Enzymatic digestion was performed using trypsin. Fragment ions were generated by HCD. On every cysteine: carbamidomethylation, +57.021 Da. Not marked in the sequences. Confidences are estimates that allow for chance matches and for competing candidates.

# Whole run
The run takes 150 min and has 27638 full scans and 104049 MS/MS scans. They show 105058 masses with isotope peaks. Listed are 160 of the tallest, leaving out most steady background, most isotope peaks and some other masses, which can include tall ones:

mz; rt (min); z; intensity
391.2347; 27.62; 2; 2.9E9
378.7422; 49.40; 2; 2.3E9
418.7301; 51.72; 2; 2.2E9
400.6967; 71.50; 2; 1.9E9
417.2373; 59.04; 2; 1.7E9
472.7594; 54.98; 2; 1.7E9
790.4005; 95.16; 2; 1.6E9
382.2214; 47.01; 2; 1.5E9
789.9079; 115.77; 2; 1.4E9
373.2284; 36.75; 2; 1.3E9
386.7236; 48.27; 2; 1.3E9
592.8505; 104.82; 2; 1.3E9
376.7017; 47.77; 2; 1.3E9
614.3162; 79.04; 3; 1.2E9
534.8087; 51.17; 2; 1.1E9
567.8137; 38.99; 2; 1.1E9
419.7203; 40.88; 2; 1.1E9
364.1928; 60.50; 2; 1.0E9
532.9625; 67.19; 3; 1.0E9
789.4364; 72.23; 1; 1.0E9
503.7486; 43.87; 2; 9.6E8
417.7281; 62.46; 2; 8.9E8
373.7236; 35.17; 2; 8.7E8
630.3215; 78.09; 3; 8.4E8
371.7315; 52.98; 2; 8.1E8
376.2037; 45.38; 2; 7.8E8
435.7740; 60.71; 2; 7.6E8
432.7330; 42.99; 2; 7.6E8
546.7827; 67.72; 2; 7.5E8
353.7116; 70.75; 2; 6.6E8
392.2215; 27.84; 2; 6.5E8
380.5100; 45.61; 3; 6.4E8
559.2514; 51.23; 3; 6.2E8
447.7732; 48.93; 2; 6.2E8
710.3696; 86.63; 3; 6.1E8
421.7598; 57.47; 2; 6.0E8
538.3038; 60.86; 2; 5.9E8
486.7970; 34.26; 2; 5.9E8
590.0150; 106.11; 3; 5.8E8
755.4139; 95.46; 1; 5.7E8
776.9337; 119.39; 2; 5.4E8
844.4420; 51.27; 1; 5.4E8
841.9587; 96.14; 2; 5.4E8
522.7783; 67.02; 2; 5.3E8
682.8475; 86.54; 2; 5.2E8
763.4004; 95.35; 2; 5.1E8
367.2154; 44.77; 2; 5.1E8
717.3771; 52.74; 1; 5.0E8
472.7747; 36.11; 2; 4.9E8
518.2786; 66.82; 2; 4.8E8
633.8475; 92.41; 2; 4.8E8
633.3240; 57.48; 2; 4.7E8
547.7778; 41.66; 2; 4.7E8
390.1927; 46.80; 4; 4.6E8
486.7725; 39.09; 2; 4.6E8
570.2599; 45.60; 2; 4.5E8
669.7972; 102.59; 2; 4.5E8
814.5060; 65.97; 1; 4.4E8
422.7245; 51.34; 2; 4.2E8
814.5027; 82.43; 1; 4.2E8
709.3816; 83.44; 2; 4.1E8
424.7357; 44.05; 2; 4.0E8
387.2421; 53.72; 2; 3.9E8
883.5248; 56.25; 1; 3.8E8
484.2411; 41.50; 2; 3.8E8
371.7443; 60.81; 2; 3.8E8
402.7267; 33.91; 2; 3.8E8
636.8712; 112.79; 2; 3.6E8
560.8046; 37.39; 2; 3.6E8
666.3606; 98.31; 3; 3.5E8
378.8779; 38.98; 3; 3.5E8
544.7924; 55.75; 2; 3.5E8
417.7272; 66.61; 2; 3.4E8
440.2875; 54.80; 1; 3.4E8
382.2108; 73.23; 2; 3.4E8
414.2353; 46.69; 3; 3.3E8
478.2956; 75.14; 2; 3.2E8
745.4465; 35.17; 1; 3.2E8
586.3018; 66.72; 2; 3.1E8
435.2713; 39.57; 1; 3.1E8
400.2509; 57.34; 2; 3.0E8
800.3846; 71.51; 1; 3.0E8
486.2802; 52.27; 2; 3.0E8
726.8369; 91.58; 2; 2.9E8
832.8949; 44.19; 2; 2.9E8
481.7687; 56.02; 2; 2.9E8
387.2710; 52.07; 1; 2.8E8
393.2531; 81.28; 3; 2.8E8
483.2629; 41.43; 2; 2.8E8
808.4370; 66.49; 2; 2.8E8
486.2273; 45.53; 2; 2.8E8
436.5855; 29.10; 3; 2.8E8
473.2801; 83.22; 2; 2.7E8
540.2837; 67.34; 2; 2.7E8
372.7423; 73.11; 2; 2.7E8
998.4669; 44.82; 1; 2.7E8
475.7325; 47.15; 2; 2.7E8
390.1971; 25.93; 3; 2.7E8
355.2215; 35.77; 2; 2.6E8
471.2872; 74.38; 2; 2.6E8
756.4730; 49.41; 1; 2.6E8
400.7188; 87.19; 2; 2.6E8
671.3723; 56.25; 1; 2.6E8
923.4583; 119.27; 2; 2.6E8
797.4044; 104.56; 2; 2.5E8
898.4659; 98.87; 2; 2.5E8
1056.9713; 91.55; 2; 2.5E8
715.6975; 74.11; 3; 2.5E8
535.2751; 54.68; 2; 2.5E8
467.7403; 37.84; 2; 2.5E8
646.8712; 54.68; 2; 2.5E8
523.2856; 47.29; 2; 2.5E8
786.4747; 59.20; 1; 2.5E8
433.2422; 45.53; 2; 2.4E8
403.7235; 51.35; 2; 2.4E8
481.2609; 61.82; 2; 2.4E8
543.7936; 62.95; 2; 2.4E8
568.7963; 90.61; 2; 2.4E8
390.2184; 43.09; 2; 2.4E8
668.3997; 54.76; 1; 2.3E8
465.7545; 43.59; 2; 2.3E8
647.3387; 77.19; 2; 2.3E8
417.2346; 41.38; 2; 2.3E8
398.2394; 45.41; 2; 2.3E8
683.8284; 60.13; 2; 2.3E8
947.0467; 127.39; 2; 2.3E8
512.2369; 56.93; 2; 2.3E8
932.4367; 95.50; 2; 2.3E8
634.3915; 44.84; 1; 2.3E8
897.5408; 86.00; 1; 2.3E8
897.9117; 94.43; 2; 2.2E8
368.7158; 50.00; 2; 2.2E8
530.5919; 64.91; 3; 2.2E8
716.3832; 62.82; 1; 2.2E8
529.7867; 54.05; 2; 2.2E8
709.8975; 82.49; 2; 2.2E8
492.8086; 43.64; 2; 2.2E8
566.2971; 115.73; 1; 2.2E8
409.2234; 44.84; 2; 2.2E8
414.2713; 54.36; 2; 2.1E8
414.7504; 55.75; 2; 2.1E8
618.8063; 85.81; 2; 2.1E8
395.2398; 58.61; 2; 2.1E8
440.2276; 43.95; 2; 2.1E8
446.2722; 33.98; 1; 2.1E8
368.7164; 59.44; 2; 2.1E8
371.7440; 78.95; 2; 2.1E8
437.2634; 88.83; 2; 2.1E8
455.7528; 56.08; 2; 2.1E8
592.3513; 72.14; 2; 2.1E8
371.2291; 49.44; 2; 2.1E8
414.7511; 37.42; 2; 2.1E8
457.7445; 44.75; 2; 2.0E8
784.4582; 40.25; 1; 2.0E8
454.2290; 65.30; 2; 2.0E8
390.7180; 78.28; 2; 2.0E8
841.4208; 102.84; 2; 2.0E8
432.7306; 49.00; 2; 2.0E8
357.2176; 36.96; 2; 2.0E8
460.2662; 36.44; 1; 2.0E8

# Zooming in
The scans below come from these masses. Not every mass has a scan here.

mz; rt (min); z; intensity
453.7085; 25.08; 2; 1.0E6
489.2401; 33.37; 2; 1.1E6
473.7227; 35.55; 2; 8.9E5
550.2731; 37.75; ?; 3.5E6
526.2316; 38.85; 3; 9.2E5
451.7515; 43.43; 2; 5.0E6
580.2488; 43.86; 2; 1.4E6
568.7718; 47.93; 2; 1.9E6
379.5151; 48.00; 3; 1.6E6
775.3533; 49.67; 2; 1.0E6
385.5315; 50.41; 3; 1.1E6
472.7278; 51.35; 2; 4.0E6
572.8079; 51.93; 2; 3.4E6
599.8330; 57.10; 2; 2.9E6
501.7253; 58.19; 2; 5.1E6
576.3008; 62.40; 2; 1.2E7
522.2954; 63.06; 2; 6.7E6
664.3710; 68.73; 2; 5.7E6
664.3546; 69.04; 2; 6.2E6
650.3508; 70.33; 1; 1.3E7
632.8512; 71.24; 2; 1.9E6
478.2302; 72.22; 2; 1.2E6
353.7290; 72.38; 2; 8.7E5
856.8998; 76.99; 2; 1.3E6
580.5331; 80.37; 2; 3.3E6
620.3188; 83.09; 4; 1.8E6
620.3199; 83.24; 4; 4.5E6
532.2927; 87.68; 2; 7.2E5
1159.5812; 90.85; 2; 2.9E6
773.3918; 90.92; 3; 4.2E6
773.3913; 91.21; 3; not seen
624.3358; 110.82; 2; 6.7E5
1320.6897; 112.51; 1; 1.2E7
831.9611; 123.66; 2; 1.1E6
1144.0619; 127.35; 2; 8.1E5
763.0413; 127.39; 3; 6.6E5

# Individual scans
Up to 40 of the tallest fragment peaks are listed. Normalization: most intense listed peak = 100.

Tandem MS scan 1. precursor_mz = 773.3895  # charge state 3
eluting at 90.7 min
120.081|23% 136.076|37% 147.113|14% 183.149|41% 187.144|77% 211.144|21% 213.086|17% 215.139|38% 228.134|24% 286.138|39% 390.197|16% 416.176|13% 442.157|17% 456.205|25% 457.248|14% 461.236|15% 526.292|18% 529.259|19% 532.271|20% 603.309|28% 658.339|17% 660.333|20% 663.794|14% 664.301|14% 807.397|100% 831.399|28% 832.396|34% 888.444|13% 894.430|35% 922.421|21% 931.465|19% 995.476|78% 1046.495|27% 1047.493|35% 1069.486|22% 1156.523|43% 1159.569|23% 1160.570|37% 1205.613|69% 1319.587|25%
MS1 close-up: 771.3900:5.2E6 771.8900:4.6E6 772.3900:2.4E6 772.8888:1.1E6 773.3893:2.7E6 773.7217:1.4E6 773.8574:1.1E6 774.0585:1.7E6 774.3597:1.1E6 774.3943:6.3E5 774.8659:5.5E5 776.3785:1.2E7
Peptide: TIETVNPATGEPITSFQAANEK
Probability: 99%
Peak labels: [(147.113, "y1"), (390.197, "y3"), (461.236, "y4"), (532.271, "y5"), (660.333, "y6"), (807.397, "y7"), (894.430, "y8"), (995.476, "y9"), (1205.613, "y11"), (603.309, "y11++"), (215.139, "b2"), (658.339, "b6"), (187.144, "a2"), (183.149, "int(PI-CO)"), (211.144, "int(PI)"), (456.205, "int(PATGE)"), (120.081, "Imm-F")]

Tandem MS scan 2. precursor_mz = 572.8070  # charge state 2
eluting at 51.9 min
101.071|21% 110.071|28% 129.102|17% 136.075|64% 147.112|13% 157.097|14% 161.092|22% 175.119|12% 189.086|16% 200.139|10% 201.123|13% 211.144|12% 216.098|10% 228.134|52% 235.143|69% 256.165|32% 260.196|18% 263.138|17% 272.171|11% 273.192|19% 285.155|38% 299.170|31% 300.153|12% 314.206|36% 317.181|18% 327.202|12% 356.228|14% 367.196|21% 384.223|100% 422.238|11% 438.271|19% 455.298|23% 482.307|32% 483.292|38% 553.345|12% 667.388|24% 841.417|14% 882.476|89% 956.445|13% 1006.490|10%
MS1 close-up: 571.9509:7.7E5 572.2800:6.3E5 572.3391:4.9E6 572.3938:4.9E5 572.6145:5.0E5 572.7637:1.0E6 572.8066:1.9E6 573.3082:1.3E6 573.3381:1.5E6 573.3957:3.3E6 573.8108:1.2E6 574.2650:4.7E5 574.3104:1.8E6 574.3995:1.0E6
Peptide: YVSQNAPLPR
Probability: 99%
Peak labels: [(175.119, "y1"), (272.171, "y2"), (482.307, "y4"), (553.345, "y5"), (667.388, "y6"), (882.476, "y8"), (263.138, "b2"), (235.143, "a2"), (101.071, "Imm-Q"), (136.075, "Imm-Y")]

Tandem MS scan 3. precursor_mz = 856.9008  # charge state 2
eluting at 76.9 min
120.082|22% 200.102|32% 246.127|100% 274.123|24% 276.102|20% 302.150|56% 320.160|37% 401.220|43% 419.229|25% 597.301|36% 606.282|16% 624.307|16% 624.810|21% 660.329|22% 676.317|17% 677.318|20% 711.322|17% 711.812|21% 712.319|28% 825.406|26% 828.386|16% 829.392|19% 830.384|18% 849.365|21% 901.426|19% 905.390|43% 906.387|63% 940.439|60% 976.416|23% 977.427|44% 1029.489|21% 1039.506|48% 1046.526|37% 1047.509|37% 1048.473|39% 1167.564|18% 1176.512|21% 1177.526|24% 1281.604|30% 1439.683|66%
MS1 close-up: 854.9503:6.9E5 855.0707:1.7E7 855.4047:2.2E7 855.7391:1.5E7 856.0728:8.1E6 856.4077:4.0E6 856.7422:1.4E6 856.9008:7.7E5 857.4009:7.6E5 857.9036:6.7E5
Peptide: CIGTNQVDLDYATSR
Probability: 99%
Peak labels: [(597.301, "y5"), (712.319, "y6"), (825.406, "y7"), (940.439, "y8"), (1039.506, "y9"), (1167.564, "y10"), (1281.604, "y11"), (1439.683, "y13"), (274.123, "b2"), (246.127, "a2")]

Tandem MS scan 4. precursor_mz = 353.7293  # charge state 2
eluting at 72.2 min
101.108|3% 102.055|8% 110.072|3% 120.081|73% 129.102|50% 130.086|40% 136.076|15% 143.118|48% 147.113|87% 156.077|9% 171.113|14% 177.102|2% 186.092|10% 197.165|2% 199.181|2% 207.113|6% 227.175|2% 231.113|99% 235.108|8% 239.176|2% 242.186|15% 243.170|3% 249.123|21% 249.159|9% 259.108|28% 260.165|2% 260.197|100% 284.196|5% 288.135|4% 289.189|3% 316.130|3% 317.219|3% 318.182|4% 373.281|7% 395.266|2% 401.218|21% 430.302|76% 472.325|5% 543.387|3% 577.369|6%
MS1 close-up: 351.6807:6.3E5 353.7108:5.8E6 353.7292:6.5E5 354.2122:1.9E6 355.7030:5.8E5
Peptide: no confident match

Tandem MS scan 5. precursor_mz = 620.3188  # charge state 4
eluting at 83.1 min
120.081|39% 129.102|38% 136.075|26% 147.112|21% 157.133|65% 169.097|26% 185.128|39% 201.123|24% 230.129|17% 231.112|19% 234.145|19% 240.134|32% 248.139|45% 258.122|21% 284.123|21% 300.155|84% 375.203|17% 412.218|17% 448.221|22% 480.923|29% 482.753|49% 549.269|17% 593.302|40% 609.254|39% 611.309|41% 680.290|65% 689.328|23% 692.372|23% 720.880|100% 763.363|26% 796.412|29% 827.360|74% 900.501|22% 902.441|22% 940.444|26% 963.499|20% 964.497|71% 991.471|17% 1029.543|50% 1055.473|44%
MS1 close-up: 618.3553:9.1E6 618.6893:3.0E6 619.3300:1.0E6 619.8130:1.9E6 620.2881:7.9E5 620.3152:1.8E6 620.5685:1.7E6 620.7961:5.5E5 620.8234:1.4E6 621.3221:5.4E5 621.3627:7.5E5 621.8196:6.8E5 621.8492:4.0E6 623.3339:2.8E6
Peptide: EHVGVAVSCVPADKPLDDELLSK
Probability: 90%
Peak labels: [(147.112, "y1"), (234.145, "y2"), (1029.543, "y9"), (720.880, "y13++"), (480.923, "y13+++"), (593.302, "b6"), (692.372, "b7"), (129.102, "y1-H2O")]

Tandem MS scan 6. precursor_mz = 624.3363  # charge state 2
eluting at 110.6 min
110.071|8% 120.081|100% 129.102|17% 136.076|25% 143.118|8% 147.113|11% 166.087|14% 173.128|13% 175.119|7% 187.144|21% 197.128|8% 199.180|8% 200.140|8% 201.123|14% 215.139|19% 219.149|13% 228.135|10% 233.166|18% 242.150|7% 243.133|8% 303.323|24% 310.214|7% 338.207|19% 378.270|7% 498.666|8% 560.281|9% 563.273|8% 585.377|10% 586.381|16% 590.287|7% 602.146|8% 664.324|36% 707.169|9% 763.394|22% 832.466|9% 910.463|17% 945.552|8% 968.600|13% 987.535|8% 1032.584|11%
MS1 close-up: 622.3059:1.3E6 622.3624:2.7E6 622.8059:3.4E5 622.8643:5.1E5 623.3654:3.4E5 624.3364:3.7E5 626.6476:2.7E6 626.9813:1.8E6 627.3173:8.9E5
Peptide: [Gln->pyro-Glu]-QLIFVTNNSTK
Probability: 99%
Peak labels: [(147.113, "y1"), (563.273, "y5"), (664.324, "y6"), (763.394, "y7"), (910.463, "y8"), (338.207, "b3"), (129.102, "y1-H2O"), (197.128, "a2"), (310.214, "a3"), (120.081, "Imm-F")]

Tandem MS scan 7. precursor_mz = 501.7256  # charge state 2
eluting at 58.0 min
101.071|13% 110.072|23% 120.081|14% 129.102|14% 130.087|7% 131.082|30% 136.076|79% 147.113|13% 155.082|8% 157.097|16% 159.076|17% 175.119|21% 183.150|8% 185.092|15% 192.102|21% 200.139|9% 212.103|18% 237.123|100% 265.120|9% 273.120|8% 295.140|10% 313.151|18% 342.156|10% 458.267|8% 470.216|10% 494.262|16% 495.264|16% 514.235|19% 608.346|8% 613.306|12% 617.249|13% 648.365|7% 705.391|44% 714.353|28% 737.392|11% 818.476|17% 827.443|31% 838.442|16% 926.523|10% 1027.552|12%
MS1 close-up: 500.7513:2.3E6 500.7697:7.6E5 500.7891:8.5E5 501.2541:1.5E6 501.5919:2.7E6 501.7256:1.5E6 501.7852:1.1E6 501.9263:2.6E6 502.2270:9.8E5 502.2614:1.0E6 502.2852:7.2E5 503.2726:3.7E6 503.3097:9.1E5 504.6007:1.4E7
Peptide: SANLM[Oxidation]AGHW
Probability: 85%
Peak labels: [(342.156, "y2"), (470.216, "y4"), (617.249, "y5"), (159.076, "b2"), (273.120, "b3"), (131.082, "a2"), (110.072, "Imm-H")]

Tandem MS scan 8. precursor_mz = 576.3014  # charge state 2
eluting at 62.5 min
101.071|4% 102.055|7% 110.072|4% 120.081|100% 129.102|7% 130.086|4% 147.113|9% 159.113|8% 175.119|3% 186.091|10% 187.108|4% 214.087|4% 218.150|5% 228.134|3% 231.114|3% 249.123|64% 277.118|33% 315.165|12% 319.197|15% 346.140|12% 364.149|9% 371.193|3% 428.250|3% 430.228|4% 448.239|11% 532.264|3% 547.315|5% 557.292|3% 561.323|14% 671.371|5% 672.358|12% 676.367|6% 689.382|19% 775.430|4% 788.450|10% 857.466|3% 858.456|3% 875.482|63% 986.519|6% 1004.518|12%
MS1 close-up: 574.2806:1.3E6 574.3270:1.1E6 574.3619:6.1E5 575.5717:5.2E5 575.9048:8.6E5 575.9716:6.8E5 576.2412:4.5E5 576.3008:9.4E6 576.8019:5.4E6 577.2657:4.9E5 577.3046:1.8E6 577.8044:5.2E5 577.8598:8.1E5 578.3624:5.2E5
Peptide: FESVQLETAK
Probability: 99%
Peak labels: [(147.113, "y1"), (218.150, "y2"), (319.197, "y3"), (448.239, "y4"), (561.323, "y5"), (689.382, "y6"), (788.450, "y7"), (875.482, "y8"), (1004.518, "y9"), (277.118, "b2"), (364.149, "b3"), (129.102, "y1-H2O"), (130.086, "y1-NH3"), (430.228, "y4-H2O"), (671.371, "y6-H2O"), (672.358, "y6-NH3"), (857.466, "y8-H2O"), (858.456, "y8-NH3"), (986.519, "y9-H2O"), (346.140, "b3-H2O"), (249.123, "a2"), (159.113, "int(SV-CO)"), (187.108, "int(SV)"), (228.134, "int(VQ)"), (315.165, "int(SVQ)"), (371.193, "int(QLE)"), (428.250, "int(SVQL)"), (101.071, "Imm-Q"), (102.055, "Imm-E"), (120.081, "Imm-F")]

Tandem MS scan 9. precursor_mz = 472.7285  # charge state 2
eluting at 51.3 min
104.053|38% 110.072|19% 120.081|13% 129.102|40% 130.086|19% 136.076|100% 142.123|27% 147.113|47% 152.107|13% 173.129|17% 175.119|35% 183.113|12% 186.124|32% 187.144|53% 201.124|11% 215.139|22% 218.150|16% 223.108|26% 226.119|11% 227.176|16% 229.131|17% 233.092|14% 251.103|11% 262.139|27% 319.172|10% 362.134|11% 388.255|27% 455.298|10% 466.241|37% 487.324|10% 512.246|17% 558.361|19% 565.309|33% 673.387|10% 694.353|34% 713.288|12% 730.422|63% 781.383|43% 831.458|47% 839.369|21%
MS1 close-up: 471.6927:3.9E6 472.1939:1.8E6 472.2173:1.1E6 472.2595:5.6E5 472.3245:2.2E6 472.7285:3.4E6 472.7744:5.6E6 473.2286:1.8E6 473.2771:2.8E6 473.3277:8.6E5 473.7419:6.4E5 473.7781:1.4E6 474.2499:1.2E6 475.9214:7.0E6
Peptide: YSEVFSGR
Probability: 99%
Peak labels: [(175.119, "y1"), (319.172, "y3"), (466.241, "y4"), (565.309, "y5"), (694.353, "y6"), (781.383, "y7"), (251.103, "b2"), (233.092, "b2-H2O"), (362.134, "b3-H2O"), (223.108, "a2"), (120.081, "Imm-F"), (136.076, "Imm-Y")]

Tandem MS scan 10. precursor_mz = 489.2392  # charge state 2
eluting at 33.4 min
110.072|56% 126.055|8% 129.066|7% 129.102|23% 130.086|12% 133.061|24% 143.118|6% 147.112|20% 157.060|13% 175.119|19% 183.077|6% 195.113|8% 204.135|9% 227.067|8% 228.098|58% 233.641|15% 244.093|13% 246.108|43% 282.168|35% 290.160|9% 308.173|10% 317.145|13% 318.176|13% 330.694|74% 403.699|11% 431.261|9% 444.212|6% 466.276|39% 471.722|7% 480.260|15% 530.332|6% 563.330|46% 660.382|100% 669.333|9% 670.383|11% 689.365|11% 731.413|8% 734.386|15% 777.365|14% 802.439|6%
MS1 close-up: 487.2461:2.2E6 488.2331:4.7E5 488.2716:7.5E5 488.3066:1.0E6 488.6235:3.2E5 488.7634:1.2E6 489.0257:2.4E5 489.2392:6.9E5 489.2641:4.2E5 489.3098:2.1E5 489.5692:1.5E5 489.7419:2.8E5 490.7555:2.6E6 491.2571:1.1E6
Peptide: DQGM[Oxidation]VINGK
Probability: 90%
Peak labels: [(147.112, "y1"), (204.135, "y2"), (318.176, "y3"), (431.261, "y4"), (530.332, "y5"), (734.386, "y7"), (244.093, "b2"), (129.102, "y1-H2O"), (130.086, "y1-NH3"), (227.067, "b2-NH3")]
Looks chimeric with: SSAAPPPPPR, charge 2, m/z 488.76; its peaks: y1 175.119, b3 246.108, b4 317.145, y4 466.276, y5 563.330, y6 660.382

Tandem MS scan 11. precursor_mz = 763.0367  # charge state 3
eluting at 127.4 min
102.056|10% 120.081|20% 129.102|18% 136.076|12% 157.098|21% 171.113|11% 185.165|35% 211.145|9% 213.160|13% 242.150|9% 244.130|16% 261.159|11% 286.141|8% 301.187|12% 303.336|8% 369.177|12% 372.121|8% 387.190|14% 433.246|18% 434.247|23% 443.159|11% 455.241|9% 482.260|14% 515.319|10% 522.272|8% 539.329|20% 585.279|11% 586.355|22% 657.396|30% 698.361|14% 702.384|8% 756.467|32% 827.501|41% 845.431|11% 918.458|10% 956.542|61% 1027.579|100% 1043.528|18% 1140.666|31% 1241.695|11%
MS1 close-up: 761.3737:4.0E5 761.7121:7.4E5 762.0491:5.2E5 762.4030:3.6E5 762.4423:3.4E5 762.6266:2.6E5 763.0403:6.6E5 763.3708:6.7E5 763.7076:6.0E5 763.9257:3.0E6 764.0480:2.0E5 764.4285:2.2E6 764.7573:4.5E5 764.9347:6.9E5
Peptide: LVGELEDTCINPTFIFGHPQ
Probability: 90%
Peak labels: [(244.130, "y2"), (585.279, "y5"), (698.361, "y6"), (845.431, "y7"), (1043.528, "y9"), (522.272, "y9++"), (213.160, "b2"), (185.165, "a2"), (102.056, "Imm-E"), (120.081, "Imm-F")]

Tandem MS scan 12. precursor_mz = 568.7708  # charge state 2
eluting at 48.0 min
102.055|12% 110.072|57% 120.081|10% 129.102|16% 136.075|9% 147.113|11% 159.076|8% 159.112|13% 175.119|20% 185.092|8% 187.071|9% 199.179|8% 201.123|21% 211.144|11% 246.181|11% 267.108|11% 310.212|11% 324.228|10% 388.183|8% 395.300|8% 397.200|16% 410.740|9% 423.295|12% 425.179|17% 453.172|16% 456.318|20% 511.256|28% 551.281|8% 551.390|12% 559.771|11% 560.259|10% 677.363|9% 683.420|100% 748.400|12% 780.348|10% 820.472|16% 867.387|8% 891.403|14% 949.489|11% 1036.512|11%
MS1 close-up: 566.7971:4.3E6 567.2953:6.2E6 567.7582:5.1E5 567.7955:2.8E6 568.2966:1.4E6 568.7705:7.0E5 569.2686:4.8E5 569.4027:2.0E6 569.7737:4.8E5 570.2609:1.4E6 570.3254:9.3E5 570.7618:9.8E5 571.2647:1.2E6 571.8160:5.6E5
Peptide: DIDREEFGR
Probability: 90%
Peak labels: [(175.119, "y1"), (397.200, "y6++"), (511.256, "y8++"), (891.403, "y7-NH3"), (201.123, "a2"), (559.771, "precursor-H2O++"), (560.259, "precursor-NH3++"), (102.055, "Imm-E"), (120.081, "Imm-F")]

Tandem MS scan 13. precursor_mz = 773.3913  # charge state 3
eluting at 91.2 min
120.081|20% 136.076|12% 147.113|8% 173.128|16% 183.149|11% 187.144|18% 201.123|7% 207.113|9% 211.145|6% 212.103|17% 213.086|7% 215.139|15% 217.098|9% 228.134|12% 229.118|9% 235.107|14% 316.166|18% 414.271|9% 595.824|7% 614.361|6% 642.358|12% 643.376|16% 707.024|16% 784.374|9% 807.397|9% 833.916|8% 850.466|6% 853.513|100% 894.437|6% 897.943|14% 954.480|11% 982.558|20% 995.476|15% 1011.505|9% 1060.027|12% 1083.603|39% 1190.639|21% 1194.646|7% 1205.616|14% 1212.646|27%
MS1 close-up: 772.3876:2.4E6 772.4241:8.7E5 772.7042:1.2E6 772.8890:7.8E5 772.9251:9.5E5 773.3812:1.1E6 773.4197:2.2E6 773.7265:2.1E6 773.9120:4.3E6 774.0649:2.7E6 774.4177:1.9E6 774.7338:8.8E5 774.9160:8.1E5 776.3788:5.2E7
Same precursor as scan 1. Recurring here: scan 1's b2, y1, y7, y8, y9 and y11.
Peptide: TIETVNPATGEPITSFQAANEK
Probability: 90%
Peak labels: [(147.113, "y1"), (807.397, "y7"), (894.437, "y8"), (995.476, "y9"), (1205.616, "y11"), (215.139, "b2"), (187.144, "a2"), (120.081, "Imm-F")]

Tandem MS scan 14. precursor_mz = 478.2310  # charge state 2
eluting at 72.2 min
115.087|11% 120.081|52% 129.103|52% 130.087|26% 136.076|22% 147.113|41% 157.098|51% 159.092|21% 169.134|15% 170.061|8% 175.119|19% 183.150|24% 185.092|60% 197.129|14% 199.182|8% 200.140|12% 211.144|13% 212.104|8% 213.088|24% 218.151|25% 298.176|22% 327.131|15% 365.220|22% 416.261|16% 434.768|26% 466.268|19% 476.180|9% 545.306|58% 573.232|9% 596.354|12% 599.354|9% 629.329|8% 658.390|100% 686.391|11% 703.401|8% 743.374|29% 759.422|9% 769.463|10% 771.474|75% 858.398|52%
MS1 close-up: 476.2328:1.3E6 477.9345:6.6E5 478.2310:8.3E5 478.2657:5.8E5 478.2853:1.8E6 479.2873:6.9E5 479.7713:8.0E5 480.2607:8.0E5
Peptide: PDNYTFAK
Probability: 99%
Peak labels: [(147.113, "y1"), (218.151, "y2"), (365.220, "y3"), (466.268, "y4"), (629.329, "y5"), (743.374, "y6"), (858.398, "y7"), (213.088, "b2"), (327.131, "b3"), (129.103, "y1-H2O"), (130.087, "y1-NH3"), (200.140, "y2-H2O"), (573.232, "b5-H2O"), (185.092, "a2"), (120.081, "Imm-F"), (136.076, "Imm-Y")]

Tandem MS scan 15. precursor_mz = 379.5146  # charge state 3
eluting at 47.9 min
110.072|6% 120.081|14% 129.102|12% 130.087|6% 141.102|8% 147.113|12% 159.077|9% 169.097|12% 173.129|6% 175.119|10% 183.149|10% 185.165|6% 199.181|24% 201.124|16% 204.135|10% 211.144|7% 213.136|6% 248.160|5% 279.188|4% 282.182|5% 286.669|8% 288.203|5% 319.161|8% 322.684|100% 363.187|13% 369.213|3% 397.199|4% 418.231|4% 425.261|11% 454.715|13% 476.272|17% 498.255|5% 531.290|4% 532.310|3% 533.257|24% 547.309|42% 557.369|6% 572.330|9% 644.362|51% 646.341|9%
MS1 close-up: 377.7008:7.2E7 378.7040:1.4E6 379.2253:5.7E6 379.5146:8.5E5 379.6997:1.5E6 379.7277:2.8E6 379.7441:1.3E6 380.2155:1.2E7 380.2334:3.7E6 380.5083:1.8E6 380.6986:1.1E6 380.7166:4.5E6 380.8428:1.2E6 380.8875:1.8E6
Peptide: DIDREEFGR
Probability: 90%
Peak labels: [(175.119, "y1"), (397.199, "y6++"), (454.715, "y7++"), (201.124, "a2"), (120.081, "Imm-F")]

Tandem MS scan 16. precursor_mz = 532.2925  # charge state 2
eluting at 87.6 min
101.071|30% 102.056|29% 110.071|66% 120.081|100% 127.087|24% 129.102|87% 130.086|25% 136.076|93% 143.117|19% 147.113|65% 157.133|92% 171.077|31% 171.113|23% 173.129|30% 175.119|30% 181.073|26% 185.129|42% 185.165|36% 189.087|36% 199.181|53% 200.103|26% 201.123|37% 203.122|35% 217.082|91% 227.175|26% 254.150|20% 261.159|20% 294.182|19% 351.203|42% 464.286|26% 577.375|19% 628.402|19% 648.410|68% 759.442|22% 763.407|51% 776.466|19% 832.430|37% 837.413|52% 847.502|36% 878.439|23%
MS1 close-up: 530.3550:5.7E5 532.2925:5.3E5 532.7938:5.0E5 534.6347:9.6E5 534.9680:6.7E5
Peptide: TDAQALLGFK
Probability: 99%
Peak labels: [(147.113, "y1"), (294.182, "y2"), (351.203, "y3"), (464.286, "y4"), (577.375, "y5"), (648.410, "y6"), (776.466, "y7"), (847.502, "y8"), (217.082, "b2"), (129.102, "y1-H2O"), (130.086, "y1-NH3"), (759.442, "y7-NH3"), (189.087, "a2"), (101.071, "Imm-Q"), (120.081, "Imm-F")]

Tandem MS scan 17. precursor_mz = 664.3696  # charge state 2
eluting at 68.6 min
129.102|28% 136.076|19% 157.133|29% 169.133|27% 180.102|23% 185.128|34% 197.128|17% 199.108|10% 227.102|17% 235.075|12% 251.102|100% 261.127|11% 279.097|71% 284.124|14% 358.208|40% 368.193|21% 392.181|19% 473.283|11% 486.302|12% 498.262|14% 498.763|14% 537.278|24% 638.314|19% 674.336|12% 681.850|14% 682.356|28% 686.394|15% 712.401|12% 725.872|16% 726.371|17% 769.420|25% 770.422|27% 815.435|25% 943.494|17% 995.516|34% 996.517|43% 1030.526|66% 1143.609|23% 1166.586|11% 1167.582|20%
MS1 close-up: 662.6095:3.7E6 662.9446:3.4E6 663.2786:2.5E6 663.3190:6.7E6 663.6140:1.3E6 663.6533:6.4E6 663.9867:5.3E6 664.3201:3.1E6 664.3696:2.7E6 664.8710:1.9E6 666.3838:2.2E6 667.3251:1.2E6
Peptide: AIISQENVQGLR
Probability: 99%
Peak labels: [(473.283, "y4"), (686.394, "y6"), (815.435, "y7"), (943.494, "y8"), (1030.526, "y9"), (1143.609, "y10"), (185.128, "b2"), (157.133, "a2")]

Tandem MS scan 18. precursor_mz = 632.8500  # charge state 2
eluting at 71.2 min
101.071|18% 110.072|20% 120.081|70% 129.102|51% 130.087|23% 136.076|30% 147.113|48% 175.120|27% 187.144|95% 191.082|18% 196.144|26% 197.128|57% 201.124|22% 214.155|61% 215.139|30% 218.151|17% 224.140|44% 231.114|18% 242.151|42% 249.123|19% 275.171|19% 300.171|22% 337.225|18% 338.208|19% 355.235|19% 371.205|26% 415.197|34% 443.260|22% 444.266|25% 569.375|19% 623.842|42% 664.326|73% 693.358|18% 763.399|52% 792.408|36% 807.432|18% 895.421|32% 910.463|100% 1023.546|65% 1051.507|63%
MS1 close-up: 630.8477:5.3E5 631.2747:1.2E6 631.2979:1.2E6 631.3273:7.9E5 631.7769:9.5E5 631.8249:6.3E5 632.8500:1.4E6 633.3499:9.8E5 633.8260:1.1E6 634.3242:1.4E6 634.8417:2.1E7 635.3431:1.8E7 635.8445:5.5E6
Compared with scan 6, the neutral mass is about 17.03 Da heavier. Shared peaks include that scan's y1, y6, y7 and y8. Moved by the same mass: that scan's b3 to 355.235.
Peptide: QLIFVTNNSTK
Probability: 99%
Peak labels: [(147.113, "y1"), (664.326, "y6"), (763.399, "y7"), (910.463, "y8"), (1023.546, "y9"), (242.151, "b2"), (355.235, "b3"), (129.102, "y1-H2O"), (130.087, "y1-NH3"), (224.140, "b2-H2O"), (337.225, "b3-H2O"), (338.208, "b3-NH3"), (101.071, "a1"), (214.155, "a2"), (623.842, "precursor-H2O++"), (201.124, "int(VT)"), (120.081, "Imm-F")]

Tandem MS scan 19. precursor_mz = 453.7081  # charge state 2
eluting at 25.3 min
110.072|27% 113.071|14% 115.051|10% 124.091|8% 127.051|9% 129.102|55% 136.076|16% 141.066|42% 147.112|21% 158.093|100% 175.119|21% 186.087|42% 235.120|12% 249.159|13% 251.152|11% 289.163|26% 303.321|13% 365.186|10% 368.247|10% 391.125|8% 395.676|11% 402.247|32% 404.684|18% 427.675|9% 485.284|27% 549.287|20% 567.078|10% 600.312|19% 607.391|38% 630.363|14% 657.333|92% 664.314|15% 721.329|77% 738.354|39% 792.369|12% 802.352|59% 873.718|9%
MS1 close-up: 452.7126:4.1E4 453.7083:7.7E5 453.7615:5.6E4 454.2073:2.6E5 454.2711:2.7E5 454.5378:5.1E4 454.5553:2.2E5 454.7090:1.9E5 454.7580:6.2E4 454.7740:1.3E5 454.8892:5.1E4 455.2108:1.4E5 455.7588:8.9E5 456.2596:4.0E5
Peptide: NAGDM[Oxidation]INR
Probability: 99%
Peak labels: [(175.119, "y1"), (289.163, "y2"), (402.247, "y3"), (549.287, "y4"), (664.314, "y5"), (721.329, "y6"), (792.369, "y7"), (186.087, "b2"), (485.284, "y4-CH4SO"), (600.312, "y5-CH4SO"), (657.333, "y6-CH4SO"), (158.093, "a2")]

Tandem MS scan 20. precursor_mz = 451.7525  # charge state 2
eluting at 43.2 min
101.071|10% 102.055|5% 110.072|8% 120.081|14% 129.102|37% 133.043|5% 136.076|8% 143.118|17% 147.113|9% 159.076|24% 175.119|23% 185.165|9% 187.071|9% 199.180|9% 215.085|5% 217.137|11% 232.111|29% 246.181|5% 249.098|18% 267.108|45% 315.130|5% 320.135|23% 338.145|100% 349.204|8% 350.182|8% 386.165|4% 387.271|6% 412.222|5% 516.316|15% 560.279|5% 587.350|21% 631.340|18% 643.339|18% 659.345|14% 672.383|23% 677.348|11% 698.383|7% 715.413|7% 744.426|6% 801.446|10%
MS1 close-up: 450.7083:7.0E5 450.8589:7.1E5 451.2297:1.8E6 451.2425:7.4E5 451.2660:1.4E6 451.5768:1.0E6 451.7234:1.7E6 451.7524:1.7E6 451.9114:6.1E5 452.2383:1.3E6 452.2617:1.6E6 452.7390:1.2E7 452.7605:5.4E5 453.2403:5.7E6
Peptide: TGIDNGVVK
Probability: 90%
Peak labels: [(147.113, "y1"), (246.181, "y2"), (516.316, "y5"), (631.340, "y6"), (744.426, "y7"), (801.446, "y8"), (159.076, "b2"), (129.102, "y1-H2O")]

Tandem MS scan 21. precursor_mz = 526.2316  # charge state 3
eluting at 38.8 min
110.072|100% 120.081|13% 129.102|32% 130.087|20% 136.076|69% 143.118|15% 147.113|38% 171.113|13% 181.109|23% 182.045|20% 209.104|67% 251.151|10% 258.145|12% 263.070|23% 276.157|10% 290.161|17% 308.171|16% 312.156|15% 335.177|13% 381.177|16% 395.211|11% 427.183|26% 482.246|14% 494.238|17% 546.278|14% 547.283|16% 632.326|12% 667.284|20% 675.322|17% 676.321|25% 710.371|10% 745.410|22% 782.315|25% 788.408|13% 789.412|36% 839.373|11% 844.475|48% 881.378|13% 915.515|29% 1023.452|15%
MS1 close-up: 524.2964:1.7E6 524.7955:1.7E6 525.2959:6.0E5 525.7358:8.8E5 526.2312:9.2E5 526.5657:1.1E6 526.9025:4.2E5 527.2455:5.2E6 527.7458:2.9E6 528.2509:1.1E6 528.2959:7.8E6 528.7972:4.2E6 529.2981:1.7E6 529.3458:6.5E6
Peptide: NSTHNPSDNQFGMK
Probability: 90%
Peak labels: [(147.113, "y1"), (335.177, "y3"), (482.246, "y4"), (839.373, "y7"), (1023.452, "y9"), (427.183, "b8++"), (129.102, "y1-H2O"), (130.087, "y1-NH3"), (110.072, "Imm-H"), (120.081, "Imm-F")]

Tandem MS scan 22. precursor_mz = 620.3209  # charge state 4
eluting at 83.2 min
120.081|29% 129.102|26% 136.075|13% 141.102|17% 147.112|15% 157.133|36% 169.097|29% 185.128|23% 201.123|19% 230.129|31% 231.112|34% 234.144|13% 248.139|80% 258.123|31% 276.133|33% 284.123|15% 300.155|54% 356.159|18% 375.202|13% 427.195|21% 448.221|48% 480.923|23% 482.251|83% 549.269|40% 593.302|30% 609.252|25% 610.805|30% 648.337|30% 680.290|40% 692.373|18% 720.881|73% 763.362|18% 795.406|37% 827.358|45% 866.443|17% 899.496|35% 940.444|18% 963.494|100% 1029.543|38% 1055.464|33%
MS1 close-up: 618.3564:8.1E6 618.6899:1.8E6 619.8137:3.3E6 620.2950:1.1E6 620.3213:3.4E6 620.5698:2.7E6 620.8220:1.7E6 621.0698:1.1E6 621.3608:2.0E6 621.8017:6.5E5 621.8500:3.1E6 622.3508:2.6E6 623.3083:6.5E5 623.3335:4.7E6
Same precursor as scan 5 and at about the same time. Shared peaks include that scan's b6, b7, y1, y2, y9, y13++ and y13+++.
Peptide: EHVGVAVSCVPADKPLDDELLSK
Probability: 90%
Peak labels: [(147.112, "y1"), (234.144, "y2"), (1029.543, "y9"), (720.881, "y13++"), (480.923, "y13+++"), (593.302, "b6"), (692.373, "b7"), (129.102, "y1-H2O")]

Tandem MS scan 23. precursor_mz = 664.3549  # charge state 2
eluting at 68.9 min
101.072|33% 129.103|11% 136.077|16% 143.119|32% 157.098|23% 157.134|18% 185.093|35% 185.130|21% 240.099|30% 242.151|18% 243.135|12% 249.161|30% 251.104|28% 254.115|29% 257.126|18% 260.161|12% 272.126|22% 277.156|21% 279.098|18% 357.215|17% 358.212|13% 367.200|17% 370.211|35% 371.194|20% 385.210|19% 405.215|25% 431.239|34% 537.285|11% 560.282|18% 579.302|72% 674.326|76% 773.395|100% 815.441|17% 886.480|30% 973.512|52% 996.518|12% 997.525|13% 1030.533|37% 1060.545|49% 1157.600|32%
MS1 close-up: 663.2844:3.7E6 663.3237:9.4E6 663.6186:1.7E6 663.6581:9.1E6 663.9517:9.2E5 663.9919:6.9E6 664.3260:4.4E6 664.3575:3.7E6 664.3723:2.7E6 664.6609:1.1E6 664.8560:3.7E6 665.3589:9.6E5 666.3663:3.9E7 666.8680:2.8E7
Peptide: GLPSSIVNEGAAGR
Probability: 99%
Peak labels: [(431.239, "y5"), (560.282, "y6"), (674.326, "y7"), (773.395, "y8"), (886.480, "y9"), (973.512, "y10"), (1060.545, "y11"), (1157.600, "y12"), (579.302, "y12++"), (143.119, "a2"), (157.098, "int(PS-CO)"), (185.093, "int(PS)"), (254.115, "int(PSS-H2O)"), (257.126, "int(GAAG)"), (272.126, "int(PSS)"), (385.210, "int(LPSS)")]

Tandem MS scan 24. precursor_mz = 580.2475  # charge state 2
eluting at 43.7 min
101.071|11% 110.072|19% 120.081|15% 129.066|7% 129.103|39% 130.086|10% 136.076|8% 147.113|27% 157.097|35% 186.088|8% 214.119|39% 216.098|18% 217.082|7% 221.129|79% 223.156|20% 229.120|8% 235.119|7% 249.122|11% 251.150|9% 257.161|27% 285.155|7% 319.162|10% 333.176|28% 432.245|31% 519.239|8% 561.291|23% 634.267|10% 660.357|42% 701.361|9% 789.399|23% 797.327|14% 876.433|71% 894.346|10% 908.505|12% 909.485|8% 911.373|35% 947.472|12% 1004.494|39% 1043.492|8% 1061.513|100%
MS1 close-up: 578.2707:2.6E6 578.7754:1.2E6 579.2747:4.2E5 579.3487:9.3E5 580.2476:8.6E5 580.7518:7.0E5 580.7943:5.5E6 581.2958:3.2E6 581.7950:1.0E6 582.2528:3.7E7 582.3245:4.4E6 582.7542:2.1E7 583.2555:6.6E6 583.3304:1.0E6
Peptide: TFNYDNEEK
Probability: 99%
Peak labels: [(147.113, "y1"), (519.239, "y4"), (634.267, "y5"), (797.327, "y6"), (911.373, "y7"), (249.122, "b2"), (129.103, "y1-H2O"), (130.086, "y1-NH3"), (894.346, "y7-NH3"), (221.129, "a2"), (120.081, "Imm-F"), (136.076, "Imm-Y")]

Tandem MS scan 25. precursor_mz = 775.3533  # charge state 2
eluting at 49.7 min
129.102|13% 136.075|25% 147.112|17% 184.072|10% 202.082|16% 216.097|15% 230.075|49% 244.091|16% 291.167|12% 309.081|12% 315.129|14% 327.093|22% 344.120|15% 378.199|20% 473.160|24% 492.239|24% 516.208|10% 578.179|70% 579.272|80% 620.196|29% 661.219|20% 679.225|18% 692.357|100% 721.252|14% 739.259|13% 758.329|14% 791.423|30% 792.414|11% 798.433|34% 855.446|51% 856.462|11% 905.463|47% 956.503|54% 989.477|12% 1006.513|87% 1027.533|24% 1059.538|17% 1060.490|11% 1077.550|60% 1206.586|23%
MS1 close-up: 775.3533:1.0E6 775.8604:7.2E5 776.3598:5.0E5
Peptide: NDNEATNVLSNSGSK
Probability: 90%
Peak labels: [(147.112, "y1"), (291.167, "y3"), (378.199, "y4"), (492.239, "y5"), (579.272, "y6"), (692.357, "y7"), (791.423, "y8"), (905.463, "y9"), (1006.513, "y10"), (1077.550, "y11"), (1206.586, "y12"), (230.075, "b2"), (344.120, "b3"), (473.160, "b4"), (129.102, "y1-H2O"), (989.477, "y10-NH3"), (1059.538, "y11-H2O"), (327.093, "b3-NH3"), (202.082, "a2"), (216.097, "int(TN)"), (244.091, "int(NE)"), (315.129, "int(NEA)")]

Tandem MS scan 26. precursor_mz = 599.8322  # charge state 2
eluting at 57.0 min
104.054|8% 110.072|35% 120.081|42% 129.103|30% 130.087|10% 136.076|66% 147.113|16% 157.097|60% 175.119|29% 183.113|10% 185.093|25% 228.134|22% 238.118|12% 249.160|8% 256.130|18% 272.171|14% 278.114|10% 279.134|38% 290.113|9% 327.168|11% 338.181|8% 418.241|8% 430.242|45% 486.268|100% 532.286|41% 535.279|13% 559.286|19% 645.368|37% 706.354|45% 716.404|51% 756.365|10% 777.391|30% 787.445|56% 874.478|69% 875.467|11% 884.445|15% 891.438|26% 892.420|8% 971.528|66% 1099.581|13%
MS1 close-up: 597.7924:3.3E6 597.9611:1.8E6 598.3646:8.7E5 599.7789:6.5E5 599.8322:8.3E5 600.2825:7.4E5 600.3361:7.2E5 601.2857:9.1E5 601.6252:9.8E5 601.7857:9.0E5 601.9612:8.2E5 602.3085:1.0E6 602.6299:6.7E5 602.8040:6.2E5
Peptide: VGAPSAALNAATR
Probability: 99%
Peak labels: [(175.119, "y1"), (418.241, "y4"), (532.286, "y5"), (645.368, "y6"), (716.404, "y7"), (787.445, "y8"), (874.478, "y9"), (971.528, "y10"), (486.268, "y10++"), (1099.581, "y12"), (157.097, "b2"), (228.134, "b3"), (129.103, "a2"), (185.093, "int(PS)"), (238.118, "int(APS-H2O)"), (256.130, "int(APS)"), (327.168, "int(APSA)")]

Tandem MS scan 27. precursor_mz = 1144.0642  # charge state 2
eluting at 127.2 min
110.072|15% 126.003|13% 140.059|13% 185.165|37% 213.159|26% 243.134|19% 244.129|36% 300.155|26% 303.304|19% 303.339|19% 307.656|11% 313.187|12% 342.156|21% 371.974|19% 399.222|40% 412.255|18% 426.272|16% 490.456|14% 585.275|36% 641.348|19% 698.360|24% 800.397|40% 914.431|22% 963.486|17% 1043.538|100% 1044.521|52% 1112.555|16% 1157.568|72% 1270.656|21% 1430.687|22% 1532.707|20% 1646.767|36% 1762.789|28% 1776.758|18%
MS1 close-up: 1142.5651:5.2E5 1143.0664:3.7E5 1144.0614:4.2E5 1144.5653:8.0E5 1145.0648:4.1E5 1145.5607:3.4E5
Same neutral mass as scan 11, at another charge and at about the same time. Shared peaks include scan 11's b2, y2, y5, y6 and y9.
Peptide: LVGELEDTCINPTFIFGHPQ
Probability: 99%
Peak labels: [(244.129, "y2"), (585.275, "y5"), (698.360, "y6"), (1043.538, "y9"), (1157.568, "y10"), (1270.656, "y11"), (1430.687, "y12"), (1646.767, "y14"), (213.159, "b2"), (399.222, "b4"), (641.348, "b6"), (185.165, "a2"), (243.134, "int(EL)"), (300.155, "int(GEL)"), (342.156, "int(FGH)"), (110.072, "Imm-H")]

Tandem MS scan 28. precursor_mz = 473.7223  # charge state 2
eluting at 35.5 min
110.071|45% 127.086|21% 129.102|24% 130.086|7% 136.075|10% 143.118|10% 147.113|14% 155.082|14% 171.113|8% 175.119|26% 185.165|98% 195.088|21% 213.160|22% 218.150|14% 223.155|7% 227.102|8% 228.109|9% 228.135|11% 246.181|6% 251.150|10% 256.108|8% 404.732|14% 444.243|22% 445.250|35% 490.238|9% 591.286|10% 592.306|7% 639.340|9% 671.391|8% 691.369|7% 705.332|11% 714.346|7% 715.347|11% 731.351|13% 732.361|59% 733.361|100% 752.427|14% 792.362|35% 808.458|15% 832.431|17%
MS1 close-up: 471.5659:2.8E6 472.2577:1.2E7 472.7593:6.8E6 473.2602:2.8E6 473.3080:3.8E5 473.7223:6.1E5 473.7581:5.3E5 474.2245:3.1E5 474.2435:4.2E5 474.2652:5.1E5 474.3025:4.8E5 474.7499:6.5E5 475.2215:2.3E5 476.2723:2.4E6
Peptide: GPSNTWER
Probability: 99%
Peak labels: [(175.119, "y1"), (490.238, "y3"), (591.286, "y4"), (705.332, "y5"), (792.362, "y6"), (155.082, "b2"), (127.086, "a2")]

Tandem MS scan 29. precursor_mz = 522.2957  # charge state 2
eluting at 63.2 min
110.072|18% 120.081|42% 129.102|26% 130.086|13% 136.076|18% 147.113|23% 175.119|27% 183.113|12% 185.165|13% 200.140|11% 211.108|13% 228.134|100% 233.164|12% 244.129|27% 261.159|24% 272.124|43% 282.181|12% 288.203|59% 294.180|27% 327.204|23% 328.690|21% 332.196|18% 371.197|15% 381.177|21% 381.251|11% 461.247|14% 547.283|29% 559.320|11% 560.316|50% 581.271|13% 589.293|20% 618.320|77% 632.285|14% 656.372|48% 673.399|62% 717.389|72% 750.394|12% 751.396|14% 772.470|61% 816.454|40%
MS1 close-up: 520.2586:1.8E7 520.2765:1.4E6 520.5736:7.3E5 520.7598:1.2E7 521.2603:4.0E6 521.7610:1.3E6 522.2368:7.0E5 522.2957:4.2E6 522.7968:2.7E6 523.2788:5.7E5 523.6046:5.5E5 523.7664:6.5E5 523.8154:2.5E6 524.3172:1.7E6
Peptide: LNVVAGSDLR
Probability: 99%
Peak labels: [(175.119, "y1"), (288.203, "y2"), (547.283, "y5"), (618.320, "y6"), (717.389, "y7"), (816.454, "y8"), (228.134, "b2"), (327.204, "b3"), (211.108, "b2-NH3"), (200.140, "a2")]

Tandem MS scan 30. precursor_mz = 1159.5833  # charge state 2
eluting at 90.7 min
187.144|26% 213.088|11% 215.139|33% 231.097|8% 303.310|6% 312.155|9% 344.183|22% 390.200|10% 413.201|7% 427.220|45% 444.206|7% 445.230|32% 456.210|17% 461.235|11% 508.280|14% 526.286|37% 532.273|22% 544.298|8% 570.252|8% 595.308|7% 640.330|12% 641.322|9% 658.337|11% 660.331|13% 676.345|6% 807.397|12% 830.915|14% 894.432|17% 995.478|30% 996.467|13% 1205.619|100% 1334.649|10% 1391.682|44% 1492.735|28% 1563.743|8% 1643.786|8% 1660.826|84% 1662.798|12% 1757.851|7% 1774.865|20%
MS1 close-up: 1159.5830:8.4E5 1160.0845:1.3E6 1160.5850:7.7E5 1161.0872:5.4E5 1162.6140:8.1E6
Same neutral mass as scan 13, in a different charge state. Shared peaks include scan 13's b2, y7, y8, y9 and y11.
Peptide: TIETVNPATGEPITSFQAANEK
Probability: 99%
Peak labels: [(390.200, "y3"), (461.235, "y4"), (532.273, "y5"), (660.331, "y6"), (807.397, "y7"), (894.432, "y8"), (995.478, "y9"), (1205.619, "y11"), (1334.649, "y12"), (1391.682, "y13"), (1492.735, "y14"), (1660.826, "y16"), (830.915, "y16++"), (1774.865, "y17"), (215.139, "b2"), (344.183, "b3"), (445.230, "b4"), (544.298, "b5"), (658.337, "b6"), (444.206, "y4-NH3"), (1643.786, "y16-NH3"), (1757.851, "y17-NH3"), (427.220, "b4-H2O"), (526.286, "b5-H2O"), (640.330, "b6-H2O"), (641.322, "b6-NH3"), (187.144, "a2"), (213.088, "int(ET-H2O)"), (231.097, "int(ET)"), (456.210, "int(PATGE)")]

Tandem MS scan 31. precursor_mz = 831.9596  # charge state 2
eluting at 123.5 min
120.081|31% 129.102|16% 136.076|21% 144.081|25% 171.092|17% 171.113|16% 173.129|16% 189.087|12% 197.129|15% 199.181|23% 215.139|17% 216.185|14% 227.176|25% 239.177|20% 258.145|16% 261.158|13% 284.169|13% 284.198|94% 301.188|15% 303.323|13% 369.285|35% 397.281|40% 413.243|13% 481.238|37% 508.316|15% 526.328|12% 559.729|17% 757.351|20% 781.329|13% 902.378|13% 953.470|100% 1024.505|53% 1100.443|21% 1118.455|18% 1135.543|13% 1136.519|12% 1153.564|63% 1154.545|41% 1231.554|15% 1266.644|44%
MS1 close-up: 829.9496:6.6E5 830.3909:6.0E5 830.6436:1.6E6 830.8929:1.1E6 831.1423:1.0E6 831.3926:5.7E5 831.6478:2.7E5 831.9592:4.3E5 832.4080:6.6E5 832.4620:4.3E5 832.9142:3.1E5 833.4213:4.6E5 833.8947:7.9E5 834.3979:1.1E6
Peptide: LGLLLEAPVFEGYNK
Probability: 99%
Peak labels: [(261.158, "y2"), (481.238, "y4"), (757.351, "y6"), (953.470, "y8"), (1024.505, "y9"), (1153.564, "y10"), (1266.644, "y11"), (171.113, "b2"), (284.198, "b3"), (397.281, "b4"), (129.102, "y1-H2O"), (1135.543, "y10-H2O"), (1136.519, "y10-NH3"), (369.285, "a4"), (197.129, "int(PV)"), (199.181, "int(LL-CO)"), (227.176, "int(LL)"), (120.081, "Imm-F"), (136.076, "Imm-Y")]

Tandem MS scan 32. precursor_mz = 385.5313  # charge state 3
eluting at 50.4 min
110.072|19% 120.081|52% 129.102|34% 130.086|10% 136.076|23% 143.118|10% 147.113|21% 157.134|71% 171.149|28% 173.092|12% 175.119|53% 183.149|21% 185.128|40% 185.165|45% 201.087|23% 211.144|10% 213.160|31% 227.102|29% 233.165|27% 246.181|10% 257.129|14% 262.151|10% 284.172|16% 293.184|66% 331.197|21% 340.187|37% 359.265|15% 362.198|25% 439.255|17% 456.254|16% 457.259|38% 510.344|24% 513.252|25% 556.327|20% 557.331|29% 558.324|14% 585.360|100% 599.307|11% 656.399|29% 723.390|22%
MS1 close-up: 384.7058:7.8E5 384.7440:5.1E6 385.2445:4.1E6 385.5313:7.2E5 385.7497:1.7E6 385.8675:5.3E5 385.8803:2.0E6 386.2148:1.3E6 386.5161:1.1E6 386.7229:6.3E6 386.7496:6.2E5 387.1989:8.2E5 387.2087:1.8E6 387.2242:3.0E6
Peptide: SPHLEDLTSR
Probability: 55%
Peak labels: [(175.119, "y1"), (262.151, "y2"), (110.072, "Imm-H")]

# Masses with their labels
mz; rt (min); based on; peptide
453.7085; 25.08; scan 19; NAGDM[Oxidation]INR
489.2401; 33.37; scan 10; DQGM[Oxidation]VINGK
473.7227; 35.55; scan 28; GPSNTWER
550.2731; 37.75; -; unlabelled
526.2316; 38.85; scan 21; NSTHNPSDNQFGMK
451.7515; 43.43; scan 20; TGIDNGVVK
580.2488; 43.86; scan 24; TFNYDNEEK
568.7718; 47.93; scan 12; DIDREEFGR
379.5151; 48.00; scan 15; DIDREEFGR
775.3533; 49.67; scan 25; NDNEATNVLSNSGSK
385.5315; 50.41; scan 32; SPHLEDLTSR (uncertain)
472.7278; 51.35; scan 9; YSEVFSGR
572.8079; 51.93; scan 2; YVSQNAPLPR
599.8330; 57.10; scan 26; VGAPSAALNAATR
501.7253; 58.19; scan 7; SANLM[Oxidation]AGHW
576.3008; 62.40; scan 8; FESVQLETAK
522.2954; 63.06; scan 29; LNVVAGSDLR
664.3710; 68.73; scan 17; AIISQENVQGLR
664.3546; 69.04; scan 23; GLPSSIVNEGAAGR
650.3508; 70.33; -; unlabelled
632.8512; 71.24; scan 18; QLIFVTNNSTK
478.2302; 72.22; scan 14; PDNYTFAK
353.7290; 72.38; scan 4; unlabelled
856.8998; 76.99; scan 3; CIGTNQVDLDYATSR
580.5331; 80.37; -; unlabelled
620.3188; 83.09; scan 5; EHVGVAVSCVPADKPLDDELLSK
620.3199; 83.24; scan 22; EHVGVAVSCVPADKPLDDELLSK
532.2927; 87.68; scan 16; TDAQALLGFK
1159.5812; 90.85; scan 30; TIETVNPATGEPITSFQAANEK
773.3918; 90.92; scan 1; TIETVNPATGEPITSFQAANEK
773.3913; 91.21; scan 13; TIETVNPATGEPITSFQAANEK
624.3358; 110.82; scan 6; [Gln->pyro-Glu]-QLIFVTNNSTK
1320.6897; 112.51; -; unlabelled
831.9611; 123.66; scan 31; LGLLLEAPVFEGYNK
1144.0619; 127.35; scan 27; LVGELEDTCINPTFIFGHPQ
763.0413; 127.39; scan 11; LVGELEDTCINPTFIFGHPQ